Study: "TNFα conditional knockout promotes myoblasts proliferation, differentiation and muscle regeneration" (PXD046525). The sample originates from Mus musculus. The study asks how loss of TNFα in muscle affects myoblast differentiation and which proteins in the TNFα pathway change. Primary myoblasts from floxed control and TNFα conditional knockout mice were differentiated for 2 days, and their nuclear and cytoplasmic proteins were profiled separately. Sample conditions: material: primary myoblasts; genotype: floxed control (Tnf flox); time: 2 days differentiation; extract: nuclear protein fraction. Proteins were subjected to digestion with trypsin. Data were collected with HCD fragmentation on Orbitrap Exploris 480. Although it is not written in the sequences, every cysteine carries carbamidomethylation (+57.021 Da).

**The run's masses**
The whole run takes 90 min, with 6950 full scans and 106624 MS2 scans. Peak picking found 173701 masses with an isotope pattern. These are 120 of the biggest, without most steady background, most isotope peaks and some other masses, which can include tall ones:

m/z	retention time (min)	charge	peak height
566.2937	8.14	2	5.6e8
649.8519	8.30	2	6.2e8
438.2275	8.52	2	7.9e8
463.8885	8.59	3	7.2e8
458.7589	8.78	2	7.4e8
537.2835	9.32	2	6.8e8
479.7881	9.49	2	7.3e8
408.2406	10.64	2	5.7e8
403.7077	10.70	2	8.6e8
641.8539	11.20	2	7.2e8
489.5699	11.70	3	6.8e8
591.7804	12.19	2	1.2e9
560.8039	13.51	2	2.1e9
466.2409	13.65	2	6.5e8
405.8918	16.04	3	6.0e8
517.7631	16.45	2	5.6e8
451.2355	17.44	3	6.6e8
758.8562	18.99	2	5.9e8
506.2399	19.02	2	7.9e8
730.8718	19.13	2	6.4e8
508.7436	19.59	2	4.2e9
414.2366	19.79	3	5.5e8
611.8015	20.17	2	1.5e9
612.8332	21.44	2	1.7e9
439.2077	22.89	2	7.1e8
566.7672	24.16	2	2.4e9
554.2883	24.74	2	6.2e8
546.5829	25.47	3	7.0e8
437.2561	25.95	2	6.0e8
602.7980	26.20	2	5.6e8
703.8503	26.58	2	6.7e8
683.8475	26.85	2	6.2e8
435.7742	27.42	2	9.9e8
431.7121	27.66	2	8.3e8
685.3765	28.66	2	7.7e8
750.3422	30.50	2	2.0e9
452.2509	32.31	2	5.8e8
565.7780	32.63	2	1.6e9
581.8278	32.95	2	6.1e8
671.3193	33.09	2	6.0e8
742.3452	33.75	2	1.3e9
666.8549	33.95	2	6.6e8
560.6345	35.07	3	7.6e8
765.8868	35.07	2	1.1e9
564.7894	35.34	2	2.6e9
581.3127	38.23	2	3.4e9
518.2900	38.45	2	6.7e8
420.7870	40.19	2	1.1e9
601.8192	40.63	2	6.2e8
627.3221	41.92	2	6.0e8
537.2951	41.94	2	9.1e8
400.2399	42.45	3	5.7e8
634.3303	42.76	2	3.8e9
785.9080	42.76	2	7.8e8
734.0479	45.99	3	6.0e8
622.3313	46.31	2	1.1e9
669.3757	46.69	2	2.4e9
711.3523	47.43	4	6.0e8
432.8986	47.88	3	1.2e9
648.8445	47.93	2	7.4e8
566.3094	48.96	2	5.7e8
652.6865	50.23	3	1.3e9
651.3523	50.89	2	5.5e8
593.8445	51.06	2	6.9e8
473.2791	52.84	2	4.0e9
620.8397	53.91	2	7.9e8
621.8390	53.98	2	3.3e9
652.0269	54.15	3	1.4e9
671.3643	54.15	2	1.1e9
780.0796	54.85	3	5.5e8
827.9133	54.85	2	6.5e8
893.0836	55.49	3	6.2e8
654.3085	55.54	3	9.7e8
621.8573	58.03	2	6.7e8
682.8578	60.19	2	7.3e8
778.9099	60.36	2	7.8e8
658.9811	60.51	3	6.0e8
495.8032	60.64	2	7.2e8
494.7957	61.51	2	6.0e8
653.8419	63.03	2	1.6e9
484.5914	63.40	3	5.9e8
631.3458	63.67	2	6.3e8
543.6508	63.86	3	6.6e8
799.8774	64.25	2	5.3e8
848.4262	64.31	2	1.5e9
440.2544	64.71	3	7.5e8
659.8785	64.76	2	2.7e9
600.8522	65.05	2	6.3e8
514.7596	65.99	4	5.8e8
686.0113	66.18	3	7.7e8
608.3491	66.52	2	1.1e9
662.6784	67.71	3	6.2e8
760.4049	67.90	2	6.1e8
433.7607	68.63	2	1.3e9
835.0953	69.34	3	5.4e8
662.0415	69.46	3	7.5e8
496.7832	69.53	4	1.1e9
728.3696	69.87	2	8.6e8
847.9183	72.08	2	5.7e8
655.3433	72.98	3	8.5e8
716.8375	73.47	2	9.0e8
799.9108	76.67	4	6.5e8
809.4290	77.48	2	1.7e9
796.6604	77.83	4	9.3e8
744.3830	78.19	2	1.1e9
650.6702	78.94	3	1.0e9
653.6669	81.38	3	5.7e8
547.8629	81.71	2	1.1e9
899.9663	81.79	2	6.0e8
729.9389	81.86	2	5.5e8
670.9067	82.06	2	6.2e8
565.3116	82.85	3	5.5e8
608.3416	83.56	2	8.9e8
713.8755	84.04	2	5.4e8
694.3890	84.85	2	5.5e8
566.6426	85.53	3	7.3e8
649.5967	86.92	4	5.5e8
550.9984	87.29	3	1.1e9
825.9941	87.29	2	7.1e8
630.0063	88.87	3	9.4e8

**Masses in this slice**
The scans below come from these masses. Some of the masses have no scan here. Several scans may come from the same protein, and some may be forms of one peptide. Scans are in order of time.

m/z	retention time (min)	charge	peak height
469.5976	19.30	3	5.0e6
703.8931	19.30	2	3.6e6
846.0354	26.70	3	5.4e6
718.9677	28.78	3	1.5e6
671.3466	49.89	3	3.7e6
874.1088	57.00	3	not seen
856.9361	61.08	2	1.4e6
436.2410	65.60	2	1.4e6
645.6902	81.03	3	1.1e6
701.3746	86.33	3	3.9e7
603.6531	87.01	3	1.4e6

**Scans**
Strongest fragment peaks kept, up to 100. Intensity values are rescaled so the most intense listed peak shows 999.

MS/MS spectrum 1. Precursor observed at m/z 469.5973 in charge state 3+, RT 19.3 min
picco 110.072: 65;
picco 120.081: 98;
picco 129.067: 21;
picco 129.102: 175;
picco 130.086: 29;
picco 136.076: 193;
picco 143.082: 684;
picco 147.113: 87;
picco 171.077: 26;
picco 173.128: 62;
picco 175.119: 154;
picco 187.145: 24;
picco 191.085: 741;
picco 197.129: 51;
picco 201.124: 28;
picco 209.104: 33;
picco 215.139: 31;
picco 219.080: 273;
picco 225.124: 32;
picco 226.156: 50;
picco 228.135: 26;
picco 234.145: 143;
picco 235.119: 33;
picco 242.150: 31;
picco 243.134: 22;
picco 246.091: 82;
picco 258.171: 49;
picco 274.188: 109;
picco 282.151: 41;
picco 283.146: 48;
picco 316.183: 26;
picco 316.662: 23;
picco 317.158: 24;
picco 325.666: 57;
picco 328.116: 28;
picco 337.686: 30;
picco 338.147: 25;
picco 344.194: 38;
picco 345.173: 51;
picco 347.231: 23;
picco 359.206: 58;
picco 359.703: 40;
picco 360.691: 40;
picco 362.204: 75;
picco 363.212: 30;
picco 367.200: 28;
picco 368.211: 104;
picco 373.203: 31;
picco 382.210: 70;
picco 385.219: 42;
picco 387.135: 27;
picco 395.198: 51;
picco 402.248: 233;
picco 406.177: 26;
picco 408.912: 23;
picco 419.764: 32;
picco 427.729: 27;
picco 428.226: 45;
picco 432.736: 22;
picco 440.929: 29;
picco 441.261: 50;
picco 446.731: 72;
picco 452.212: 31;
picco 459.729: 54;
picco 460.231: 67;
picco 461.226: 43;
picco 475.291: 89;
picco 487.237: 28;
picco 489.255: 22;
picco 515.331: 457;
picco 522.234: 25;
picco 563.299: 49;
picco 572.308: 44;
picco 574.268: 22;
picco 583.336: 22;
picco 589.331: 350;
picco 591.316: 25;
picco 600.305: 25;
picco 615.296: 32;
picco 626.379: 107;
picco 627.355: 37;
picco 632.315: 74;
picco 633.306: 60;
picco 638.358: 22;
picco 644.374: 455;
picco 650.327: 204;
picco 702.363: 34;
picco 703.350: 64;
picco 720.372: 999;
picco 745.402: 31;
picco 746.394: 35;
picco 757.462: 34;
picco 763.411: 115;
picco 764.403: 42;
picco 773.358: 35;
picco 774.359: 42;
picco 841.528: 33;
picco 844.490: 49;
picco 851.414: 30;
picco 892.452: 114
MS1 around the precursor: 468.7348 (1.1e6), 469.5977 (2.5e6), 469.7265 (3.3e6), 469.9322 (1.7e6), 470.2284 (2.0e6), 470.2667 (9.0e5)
Peptide call: KPHAESLELQVR (prob. 99%)
From: Extended synaptotagmin-1 (Esyt1, Q3U7R1)
Peaks accounted for:
110.072  immonium H
175.119  y1
226.156  b2
258.171  y4²⁺
274.188  y2
282.151  b5²⁺
316.662  b6-H2O²⁺
317.158  b6-NH3²⁺
325.666  b6²⁺
338.147  internal HAE
363.212  b3
373.203  b7-H2O²⁺
382.210  b7²⁺
385.219  y3-NH3
402.248  y3
446.731  b8²⁺
515.331  y4
522.234  internal PHAES
563.299  b5
591.316  y10²⁺
632.315  b6-H2O
633.306  b6-NH3
644.374  y5
650.327  b6
745.402  b7-H2O
757.462  y6
763.411  b7
844.490  y7
892.452  b8
Probable second peptide in the scan: SMMNLQSK [z=2] - y1 147.113, b2 219.080, y2 234.145, y3 362.204, y4 475.291, y5 589.331, y6 720.372, y7 851.414

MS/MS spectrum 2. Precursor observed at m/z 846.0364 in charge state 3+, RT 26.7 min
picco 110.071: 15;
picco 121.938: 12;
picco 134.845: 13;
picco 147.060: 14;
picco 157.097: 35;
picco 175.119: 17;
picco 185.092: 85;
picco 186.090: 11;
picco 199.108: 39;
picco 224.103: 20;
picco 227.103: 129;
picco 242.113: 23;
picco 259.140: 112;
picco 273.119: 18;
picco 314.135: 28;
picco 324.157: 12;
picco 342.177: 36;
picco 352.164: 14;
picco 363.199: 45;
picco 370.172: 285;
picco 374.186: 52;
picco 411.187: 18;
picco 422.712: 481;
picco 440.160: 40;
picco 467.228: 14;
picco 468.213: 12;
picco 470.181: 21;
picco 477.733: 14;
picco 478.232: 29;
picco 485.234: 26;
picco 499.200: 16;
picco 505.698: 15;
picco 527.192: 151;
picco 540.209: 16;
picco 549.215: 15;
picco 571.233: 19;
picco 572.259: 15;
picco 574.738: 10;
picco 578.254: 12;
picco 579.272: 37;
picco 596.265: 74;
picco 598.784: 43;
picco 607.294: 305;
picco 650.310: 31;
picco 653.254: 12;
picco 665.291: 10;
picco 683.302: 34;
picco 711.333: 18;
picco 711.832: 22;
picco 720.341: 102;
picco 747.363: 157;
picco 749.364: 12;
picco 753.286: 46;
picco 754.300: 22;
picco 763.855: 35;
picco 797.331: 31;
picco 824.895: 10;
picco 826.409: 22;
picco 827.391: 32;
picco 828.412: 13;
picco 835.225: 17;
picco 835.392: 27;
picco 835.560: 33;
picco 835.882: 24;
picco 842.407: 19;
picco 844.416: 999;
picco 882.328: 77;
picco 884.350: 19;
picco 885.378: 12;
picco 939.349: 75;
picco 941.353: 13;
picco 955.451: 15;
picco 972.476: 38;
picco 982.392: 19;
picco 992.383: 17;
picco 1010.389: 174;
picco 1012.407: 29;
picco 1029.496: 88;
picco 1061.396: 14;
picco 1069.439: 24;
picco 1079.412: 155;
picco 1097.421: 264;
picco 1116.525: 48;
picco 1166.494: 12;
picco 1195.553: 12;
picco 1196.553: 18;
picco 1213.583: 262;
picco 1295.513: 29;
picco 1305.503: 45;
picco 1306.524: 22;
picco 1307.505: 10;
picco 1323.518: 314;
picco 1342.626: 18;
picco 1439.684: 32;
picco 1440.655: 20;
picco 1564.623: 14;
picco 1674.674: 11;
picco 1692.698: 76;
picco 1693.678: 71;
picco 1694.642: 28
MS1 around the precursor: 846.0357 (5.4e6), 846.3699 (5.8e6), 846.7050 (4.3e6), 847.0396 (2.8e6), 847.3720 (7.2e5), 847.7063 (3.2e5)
Peptide call: (+42.01)-MEHSPEEGASPEPSGQPPATDSTR (prob. 99%)
From: Extended synaptotagmin-1 (Esyt1, Q3U7R1)
Peaks accounted for:
110.071  immonium H
157.097  internal SP-CO
175.119  y1
185.092  internal SP
199.108  internal PE-CO
224.103  internal PSG-H2O
227.103  internal PE
242.113  internal PSG
259.140  y2-NH3
273.119  internal SGQ
314.135  internal SPE
324.157  internal PEP
363.199  y3
370.172  internal PSGQ
374.186  y7²⁺
411.187  internal SPEP
422.712  y8²⁺
440.160  b3
467.228  internal PSGQP
468.213  internal PEPSG
470.181  b8²⁺
477.733  y9-H2O²⁺
499.200  a4
505.698  b9²⁺
527.192  b4
540.209  b10-H2O²⁺
549.215  b10²⁺
571.233  internal PEEGAS
579.272  y5
596.265  internal PEPSGQ
598.784  y12-NH3²⁺
607.294  y12²⁺
650.310  y6
653.254  b12-H2O²⁺
711.333  y14-H2O²⁺
711.832  y14-NH3²⁺
720.341  y14²⁺
747.363  y7
753.286  b6
754.300  b14²⁺
763.855  y15²⁺
826.409  y8-H2O
827.391  y8-NH3
844.416  y8
882.328  b7
939.349  b8
955.451  y9-NH3
972.476  y9
982.392  a9
992.383  b9-H2O
1010.389  b9
1029.496  y10
1079.412  b10-H2O
1097.421  b10
1116.525  y11
1196.553  y12-NH3
1213.583  y12
1295.513  a12
1305.503  b12-H2O
1323.518  b12
1342.626  y13
1439.684  y14
1564.623  b15
1674.674  b16-H2O
1692.698  b16

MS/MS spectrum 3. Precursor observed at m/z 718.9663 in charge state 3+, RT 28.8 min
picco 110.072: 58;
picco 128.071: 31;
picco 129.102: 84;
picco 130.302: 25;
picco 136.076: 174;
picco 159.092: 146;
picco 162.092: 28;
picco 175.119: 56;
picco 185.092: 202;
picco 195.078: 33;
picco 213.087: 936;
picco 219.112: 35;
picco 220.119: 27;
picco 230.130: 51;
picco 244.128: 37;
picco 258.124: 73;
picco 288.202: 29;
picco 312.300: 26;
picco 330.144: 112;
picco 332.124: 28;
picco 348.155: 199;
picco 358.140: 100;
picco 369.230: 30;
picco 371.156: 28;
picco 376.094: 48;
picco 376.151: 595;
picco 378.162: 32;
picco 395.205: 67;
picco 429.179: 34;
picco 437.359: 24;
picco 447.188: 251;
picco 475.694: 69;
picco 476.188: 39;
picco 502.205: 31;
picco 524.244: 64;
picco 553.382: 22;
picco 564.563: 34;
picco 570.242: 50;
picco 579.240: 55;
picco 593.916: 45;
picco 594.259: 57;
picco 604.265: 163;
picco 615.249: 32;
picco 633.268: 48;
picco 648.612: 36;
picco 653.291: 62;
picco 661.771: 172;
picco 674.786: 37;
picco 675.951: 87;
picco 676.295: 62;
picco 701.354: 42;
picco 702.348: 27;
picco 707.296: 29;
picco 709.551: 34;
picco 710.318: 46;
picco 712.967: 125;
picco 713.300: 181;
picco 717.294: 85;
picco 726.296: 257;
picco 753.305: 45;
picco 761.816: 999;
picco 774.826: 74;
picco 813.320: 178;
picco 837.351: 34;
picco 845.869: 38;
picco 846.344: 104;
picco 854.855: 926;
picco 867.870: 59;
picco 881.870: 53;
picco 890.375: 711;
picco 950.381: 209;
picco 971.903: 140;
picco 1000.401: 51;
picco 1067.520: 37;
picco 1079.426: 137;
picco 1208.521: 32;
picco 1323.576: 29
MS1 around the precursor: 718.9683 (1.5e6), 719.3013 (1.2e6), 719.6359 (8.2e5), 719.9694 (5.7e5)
Peptide call: no peptide assigned

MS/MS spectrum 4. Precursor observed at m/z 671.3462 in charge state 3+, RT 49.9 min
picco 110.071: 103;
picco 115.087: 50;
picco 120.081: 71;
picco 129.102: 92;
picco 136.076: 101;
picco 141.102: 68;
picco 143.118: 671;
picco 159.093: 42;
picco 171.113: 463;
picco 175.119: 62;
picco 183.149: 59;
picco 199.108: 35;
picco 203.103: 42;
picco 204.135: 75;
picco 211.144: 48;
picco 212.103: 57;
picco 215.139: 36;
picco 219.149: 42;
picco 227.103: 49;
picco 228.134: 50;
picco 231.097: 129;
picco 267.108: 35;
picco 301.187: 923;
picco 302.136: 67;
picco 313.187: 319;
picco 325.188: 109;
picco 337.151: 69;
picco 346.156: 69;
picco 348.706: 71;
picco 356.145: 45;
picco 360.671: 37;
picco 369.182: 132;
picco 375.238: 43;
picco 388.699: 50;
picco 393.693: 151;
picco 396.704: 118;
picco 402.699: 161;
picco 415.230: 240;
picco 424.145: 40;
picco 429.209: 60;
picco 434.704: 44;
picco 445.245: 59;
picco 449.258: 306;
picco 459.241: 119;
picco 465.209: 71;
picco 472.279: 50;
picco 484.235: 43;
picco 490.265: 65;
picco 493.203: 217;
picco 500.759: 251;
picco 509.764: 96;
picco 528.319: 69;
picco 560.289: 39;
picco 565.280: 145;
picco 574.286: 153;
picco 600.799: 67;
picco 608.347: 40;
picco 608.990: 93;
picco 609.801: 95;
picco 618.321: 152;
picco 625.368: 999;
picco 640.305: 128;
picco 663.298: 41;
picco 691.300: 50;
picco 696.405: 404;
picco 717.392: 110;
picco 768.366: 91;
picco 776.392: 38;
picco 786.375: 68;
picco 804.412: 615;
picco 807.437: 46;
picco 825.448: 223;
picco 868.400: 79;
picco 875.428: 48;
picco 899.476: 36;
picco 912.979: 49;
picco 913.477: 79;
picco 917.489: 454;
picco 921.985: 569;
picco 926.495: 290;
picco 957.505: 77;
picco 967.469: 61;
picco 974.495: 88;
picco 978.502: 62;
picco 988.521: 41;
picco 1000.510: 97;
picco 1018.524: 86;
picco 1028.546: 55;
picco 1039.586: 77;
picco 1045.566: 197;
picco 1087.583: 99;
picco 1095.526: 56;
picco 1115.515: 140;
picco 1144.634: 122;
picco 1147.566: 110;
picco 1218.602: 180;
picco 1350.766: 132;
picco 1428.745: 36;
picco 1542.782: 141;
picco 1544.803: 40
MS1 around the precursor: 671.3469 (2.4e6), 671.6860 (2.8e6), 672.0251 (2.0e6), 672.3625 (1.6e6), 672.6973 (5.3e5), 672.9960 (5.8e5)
Peptide call: GNKEPNPMVQLSVQDVTR (prob. 99%)
From: Extended synaptotagmin-1 (Esyt1, Q3U7R1)
Peaks accounted for:
175.119  y1
360.671  b7-NH3²⁺
369.182  b7²⁺
375.238  y3
429.209  b4
434.704  b8²⁺
484.235  b9²⁺
490.265  y4
618.321  y5
640.305  b6
717.392  y6
868.400  b8
967.469  b9
1028.546  y9-NH3
1045.566  y9
1095.526  b10
1144.634  y10

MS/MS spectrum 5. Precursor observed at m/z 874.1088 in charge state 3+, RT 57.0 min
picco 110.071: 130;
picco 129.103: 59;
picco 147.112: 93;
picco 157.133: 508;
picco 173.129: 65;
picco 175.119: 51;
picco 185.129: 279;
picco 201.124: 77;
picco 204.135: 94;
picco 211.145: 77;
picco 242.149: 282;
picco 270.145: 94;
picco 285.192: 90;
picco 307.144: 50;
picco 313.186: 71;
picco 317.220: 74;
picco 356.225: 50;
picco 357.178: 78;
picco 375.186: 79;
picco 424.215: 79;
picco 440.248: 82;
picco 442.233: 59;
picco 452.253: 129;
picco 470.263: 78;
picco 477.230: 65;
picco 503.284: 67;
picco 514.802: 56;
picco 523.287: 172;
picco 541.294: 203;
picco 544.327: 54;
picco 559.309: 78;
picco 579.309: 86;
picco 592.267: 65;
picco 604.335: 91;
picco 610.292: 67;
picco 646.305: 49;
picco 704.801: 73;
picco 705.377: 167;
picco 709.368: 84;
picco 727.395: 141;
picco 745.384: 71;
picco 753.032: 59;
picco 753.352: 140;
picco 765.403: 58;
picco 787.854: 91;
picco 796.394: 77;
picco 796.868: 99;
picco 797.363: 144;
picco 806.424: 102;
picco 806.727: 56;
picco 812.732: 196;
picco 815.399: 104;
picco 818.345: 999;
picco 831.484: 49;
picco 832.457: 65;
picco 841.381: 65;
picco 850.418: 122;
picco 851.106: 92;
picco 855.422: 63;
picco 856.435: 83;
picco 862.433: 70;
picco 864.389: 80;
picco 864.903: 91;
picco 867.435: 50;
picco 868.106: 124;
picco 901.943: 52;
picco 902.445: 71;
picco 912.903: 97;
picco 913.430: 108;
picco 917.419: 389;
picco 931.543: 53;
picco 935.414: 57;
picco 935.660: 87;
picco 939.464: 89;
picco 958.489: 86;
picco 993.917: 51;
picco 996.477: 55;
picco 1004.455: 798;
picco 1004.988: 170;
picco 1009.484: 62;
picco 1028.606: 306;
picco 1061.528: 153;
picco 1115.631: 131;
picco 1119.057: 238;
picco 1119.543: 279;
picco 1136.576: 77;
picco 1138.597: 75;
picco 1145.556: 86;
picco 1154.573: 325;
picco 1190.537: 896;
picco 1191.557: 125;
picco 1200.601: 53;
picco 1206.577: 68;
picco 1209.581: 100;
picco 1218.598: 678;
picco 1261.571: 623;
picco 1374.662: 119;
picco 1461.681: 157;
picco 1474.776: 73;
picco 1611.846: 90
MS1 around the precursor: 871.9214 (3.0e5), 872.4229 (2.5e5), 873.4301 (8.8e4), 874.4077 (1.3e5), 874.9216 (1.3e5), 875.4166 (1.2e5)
Peptide call: ALGAADLMEHHSGSQSPLLTTGELGK (prob. 99%)
From: Mediator of RNA polymerase II transcription subunit 1 (Med1, Q925J9)
Peaks accounted for:
110.071  immonium H
129.103  y1-H2O
147.112  y1
157.133  a2
185.129  b2
204.135  y2
242.149  b3
285.192  a4
313.186  b4
317.220  y3
357.178  internal GELG
503.284  y5
514.802  y10²⁺
604.335  y6
705.377  y7
753.352  b15²⁺
787.854  b16-H2O²⁺
796.868  b16²⁺
797.363  b16²⁺ M+1
806.424  y16²⁺
812.732  y24³⁺
868.106  precursor-H2O³⁺
901.943  b18²⁺
902.445  b18²⁺ M+1
931.543  y9
939.464  y18²⁺
958.489  b19²⁺
996.477  y19-NH3²⁺
1004.988  y19²⁺
1009.484  b10
1028.606  y10
1061.528  y20²⁺
1115.631  y11
1119.057  y21²⁺
1145.556  y22-H2O²⁺
1154.573  y22²⁺
1200.601  b24-NH3²⁺
1209.581  y24-H2O²⁺
1218.598  y24²⁺
1474.776  y15
1611.846  y16
Probable second peptide in the scan: TSVSLAWSVPEDEGGSK [z=2] - b4 375.186, y5 477.230, b6 559.309, b7 745.384, y9 917.419, y10 1004.455, y11 1190.537, y12 1261.571, y13 1374.662, y14 1461.681

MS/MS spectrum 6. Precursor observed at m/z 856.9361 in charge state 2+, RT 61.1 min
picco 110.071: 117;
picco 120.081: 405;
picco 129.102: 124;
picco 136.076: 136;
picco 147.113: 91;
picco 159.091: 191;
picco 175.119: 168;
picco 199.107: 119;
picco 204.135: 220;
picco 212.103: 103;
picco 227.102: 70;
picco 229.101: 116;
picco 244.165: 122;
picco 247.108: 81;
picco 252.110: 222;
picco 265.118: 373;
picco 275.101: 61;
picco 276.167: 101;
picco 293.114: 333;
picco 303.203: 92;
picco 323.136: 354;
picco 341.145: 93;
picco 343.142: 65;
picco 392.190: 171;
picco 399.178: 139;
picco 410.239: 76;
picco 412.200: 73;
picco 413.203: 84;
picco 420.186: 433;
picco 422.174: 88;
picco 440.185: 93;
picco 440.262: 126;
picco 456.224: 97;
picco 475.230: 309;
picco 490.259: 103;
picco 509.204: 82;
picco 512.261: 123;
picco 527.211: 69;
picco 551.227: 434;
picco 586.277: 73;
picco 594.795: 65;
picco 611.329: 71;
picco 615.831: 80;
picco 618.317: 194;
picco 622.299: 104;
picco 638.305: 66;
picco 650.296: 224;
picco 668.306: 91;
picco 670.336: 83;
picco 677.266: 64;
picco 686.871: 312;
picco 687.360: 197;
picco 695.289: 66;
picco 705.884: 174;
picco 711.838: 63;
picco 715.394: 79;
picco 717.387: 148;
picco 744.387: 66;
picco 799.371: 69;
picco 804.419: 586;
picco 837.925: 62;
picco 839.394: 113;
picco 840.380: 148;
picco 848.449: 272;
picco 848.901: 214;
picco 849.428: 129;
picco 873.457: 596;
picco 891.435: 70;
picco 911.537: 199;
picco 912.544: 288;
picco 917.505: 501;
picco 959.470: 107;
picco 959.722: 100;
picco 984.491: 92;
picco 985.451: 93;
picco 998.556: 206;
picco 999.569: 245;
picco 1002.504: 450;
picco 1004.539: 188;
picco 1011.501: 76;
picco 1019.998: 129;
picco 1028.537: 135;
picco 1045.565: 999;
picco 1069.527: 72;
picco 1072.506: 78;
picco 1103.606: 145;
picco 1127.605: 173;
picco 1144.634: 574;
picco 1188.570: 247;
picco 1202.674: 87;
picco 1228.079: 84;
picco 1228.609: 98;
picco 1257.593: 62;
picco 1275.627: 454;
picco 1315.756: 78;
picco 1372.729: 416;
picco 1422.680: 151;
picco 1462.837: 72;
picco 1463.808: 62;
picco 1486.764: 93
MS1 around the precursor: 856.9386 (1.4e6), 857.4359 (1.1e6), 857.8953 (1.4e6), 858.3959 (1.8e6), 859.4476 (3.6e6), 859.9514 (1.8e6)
Compared with scan 4, the neutral mass is about 299.16 Da lighter. Shared peaks include that scan's y1, y4, y5, y6, y9 and y10. Shifted by that mass: scan 4's b6 to 341.145 (b3 here), b9 to 668.306 (b6 here).
Peptide call: EPNPMVQLSVQDVTR (prob. 99%)
From: Extended synaptotagmin-1 (Esyt1, Q3U7R1)
Peaks accounted for:
175.119  y1
199.107  a2
227.102  b2
276.167  y2
323.136  b3-H2O
341.145  b3
343.142  internal NPM
420.186  b4-H2O
456.224  internal PMVQ
490.259  y4
551.227  b5-H2O
618.317  y5
650.296  b6-H2O
668.306  b6
686.871  y12²⁺
717.387  y6
804.419  y7
891.435  b8-H2O
917.505  y8
1028.537  y9-NH3
1045.565  y9
1127.605  y10-NH3
1144.634  y10
1372.729  y12
1486.764  y13
Probable second peptide in the scan: EYFSWEGTFQHVGK [z=2] - y1 147.113, y2 204.135, b2 293.114, y3 303.203, y4 440.262, b4 527.211, y8 873.457, y9 1002.504, y10 1188.570, y12 1422.680

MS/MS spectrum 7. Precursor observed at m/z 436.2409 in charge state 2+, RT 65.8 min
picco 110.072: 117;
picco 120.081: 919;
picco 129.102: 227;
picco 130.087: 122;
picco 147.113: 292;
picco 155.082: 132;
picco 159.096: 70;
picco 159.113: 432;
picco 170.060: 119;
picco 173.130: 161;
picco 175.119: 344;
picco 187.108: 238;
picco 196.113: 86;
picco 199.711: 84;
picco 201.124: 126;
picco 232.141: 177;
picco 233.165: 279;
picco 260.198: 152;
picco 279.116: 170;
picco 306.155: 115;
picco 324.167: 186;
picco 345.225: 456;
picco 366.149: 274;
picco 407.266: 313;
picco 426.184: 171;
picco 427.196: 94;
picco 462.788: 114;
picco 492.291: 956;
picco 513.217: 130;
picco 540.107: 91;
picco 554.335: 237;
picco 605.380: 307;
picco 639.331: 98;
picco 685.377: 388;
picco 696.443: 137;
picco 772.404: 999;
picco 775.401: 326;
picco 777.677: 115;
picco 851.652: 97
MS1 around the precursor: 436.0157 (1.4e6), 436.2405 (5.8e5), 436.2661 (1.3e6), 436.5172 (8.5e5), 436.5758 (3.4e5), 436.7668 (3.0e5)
Peptide call: VSMFFIK (prob. 99%)
From: Extended synaptotagmin-1 (Esyt1, Q3U7R1)
Peaks accounted for:
120.081  immonium F
129.102  y1-H2O
130.087  y1-NH3
147.113  y1
159.113  a2
187.108  b2
260.198  y2
279.116  internal MF
366.149  internal SMF
407.266  y3
426.184  internal MFF
513.217  internal SMFF
554.335  y4
685.377  y5
772.404  y6

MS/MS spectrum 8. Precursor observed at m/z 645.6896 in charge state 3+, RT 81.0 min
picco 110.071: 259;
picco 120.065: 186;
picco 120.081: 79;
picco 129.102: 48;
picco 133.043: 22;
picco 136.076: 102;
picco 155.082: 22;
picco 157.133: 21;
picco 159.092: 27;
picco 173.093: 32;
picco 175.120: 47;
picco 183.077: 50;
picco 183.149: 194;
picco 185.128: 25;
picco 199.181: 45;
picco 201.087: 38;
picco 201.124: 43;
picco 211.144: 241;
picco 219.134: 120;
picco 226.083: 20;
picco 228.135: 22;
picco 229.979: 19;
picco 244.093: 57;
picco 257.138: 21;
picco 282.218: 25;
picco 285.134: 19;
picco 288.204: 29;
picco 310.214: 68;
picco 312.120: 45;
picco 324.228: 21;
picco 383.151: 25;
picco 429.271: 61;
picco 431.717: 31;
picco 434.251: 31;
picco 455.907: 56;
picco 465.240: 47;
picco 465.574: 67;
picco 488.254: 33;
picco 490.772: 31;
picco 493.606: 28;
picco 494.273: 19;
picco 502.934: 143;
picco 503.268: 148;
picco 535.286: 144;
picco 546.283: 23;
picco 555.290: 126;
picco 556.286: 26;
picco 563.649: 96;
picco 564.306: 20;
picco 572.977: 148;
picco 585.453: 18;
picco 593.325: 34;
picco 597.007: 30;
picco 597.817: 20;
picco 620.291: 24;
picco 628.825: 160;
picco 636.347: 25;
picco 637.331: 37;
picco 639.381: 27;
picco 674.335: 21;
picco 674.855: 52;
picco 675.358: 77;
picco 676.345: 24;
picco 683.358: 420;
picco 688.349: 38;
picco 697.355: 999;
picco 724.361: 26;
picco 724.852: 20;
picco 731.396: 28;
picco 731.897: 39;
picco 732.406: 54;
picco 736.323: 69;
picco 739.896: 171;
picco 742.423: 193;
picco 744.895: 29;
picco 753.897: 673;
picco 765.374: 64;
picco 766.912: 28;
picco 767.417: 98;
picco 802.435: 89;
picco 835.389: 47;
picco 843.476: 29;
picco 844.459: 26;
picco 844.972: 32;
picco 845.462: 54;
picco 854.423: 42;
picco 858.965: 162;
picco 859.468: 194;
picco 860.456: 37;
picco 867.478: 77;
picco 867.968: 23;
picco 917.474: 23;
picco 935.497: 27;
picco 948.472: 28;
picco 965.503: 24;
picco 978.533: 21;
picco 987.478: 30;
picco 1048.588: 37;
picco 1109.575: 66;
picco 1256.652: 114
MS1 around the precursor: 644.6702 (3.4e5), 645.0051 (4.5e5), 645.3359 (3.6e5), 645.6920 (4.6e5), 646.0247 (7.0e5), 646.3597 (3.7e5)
Peptide call: RPLIFDTHEFHIPLVT (prob. 99%)
From: DNA-directed RNA polymerase subunit (Polr3a, B2RXC6)
Peaks accounted for:
110.071  immonium H
120.065  y1
120.081  immonium F
175.120  b3-H2O²⁺
183.149  internal PL-CO
201.124  y2-H2O
211.144  internal PL
219.134  y2
257.138  internal FH-CO
285.134  internal FH
310.214  internal PLV
324.228  internal PLI
429.271  y4
490.772  b8²⁺
546.283  b9-H2O²⁺
555.290  b9²⁺
628.825  b10²⁺
688.349  b11-H2O²⁺
697.355  b11²⁺
742.423  b6
744.895  b12-H2O²⁺
753.897  b12²⁺
843.476  b7
858.965  b14²⁺
859.468  b14²⁺ M+1
1109.575  b9
1256.652  b10

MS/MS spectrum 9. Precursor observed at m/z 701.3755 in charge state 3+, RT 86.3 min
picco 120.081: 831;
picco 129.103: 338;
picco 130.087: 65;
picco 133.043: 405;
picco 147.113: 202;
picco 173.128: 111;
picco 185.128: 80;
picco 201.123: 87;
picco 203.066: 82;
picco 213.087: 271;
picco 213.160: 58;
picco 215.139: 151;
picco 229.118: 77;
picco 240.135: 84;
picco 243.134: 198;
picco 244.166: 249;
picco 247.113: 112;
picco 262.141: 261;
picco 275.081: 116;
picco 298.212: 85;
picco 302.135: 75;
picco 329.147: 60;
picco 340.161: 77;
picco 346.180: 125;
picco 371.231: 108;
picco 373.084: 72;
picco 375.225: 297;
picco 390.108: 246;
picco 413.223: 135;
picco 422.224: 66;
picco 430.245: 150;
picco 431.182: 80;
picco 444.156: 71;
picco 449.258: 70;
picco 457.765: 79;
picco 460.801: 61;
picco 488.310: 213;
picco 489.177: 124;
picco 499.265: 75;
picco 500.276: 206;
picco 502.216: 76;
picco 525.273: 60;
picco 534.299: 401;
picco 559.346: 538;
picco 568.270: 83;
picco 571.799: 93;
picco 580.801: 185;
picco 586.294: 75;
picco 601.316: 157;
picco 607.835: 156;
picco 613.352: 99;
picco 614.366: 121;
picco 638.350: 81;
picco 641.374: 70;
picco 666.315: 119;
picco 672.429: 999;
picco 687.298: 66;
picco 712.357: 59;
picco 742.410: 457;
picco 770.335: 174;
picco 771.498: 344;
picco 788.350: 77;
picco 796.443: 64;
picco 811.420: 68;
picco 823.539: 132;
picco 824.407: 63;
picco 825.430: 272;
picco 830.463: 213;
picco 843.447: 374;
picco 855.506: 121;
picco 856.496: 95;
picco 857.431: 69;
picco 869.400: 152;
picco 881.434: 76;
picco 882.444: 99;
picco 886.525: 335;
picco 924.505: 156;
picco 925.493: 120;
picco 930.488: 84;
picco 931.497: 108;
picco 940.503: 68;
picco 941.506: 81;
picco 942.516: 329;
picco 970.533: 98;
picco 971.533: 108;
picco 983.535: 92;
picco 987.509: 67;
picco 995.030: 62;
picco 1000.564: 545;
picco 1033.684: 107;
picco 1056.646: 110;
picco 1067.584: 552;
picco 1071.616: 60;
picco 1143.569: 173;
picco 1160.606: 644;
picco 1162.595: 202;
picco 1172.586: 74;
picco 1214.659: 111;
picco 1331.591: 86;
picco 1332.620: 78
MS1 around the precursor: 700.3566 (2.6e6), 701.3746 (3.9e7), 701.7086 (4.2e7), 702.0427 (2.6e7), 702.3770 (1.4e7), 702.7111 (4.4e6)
Peptide call: IEKELETVCNDVLALLDK (prob. 99%)
From: 14-3-3 protein eta (Ywhah, P68510)
Peaks accounted for:
129.103  y1-H2O
130.087  y1-NH3
133.043  immonium C(cam)
147.113  y1
173.128  internal TV-CO
185.128  internal LA
201.123  internal TV
213.160  internal VL
215.139  a2
229.118  internal LD
243.134  b2
262.141  y2
275.081  internal CN
298.212  internal LAL
329.147  internal NDV
371.231  b3
375.225  y3
390.108  internal CND
413.223  b7-H2O²⁺
422.224  b7²⁺
488.310  y4
489.177  internal VCND
500.276  b4
559.346  y5
571.799  y10-H2O²⁺
580.801  y10²⁺
613.352  b5
666.315  b11²⁺
672.429  y6
742.410  b6
771.498  y7
825.430  b7-H2O
843.447  b7
857.431  y15-H2O²⁺
886.525  y8
924.505  b8-H2O
925.493  b8-NH3
930.488  y16²⁺
942.516  b8
983.535  y9-NH3
995.030  y17²⁺
1000.564  y9
1143.569  y10-NH3
1160.606  y10
1331.591  b11

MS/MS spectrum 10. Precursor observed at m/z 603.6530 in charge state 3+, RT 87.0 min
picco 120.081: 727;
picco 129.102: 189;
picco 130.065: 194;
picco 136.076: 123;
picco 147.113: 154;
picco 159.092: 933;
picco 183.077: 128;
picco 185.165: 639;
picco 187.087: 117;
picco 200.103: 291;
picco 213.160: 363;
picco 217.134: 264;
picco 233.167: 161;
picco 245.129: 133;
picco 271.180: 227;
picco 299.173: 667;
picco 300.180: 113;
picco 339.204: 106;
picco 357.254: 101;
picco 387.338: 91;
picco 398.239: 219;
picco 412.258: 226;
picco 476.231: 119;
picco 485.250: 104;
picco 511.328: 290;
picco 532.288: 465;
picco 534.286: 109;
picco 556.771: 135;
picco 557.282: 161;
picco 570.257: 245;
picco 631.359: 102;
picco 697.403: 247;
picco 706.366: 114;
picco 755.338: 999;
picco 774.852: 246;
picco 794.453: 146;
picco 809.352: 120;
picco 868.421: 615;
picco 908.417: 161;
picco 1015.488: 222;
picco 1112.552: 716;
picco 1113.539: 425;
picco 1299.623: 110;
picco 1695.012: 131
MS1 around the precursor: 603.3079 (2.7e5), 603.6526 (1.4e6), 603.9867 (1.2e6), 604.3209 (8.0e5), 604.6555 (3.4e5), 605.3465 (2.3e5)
Peptide call: IVAQVWPFLGQYMEK (prob. 99%)
From: Extended synaptotagmin-1 (Esyt1, Q3U7R1)
Peaks accounted for:
120.081  immonium F
129.102  y1-H2O
136.076  immonium Y
147.113  y1
159.092  immonium W
185.165  a2
200.103  internal AQ
213.160  b2
217.134  internal PF-CO
245.129  internal PF
299.173  internal VAQ
398.239  internal VAQV
412.258  b4
485.250  internal AQVW
511.328  b5
556.771  y9²⁺
570.257  y4
697.403  b6
755.338  y6
794.453  b7
868.421  y7
1015.488  y8
1112.552  y9

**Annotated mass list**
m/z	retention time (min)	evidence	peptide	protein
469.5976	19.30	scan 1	KPHAESLELQVR	Esyt1
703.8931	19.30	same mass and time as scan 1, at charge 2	KPHAESLELQVR	Esyt1
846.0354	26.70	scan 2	(+42.01)-MEHSPEEGASPEPSGQPPATDSTR	Esyt1
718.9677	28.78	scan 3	no label	-
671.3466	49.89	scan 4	GNKEPNPMVQLSVQDVTR	Esyt1
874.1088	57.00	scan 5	ALGAADLMEHHSGSQSPLLTTGELGK	Med1
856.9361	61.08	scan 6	EPNPMVQLSVQDVTR	Esyt1
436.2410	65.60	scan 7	VSMFFIK	Esyt1
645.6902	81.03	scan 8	RPLIFDTHEFHIPLVT	Polr3a
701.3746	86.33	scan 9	IEKELETVCNDVLALLDK	Ywhah
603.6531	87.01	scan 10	IVAQVWPFLGQYMEK	Esyt1

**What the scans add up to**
- Scans 1, 2, 4, 6, 7 and 10: 6 peptides of Extended synaptotagmin-1 (Esyt1, Q3U7R1). These scans cover residues 1-24, 135-149, 250-256, 485-502 and 842-853 of its 1092 residues.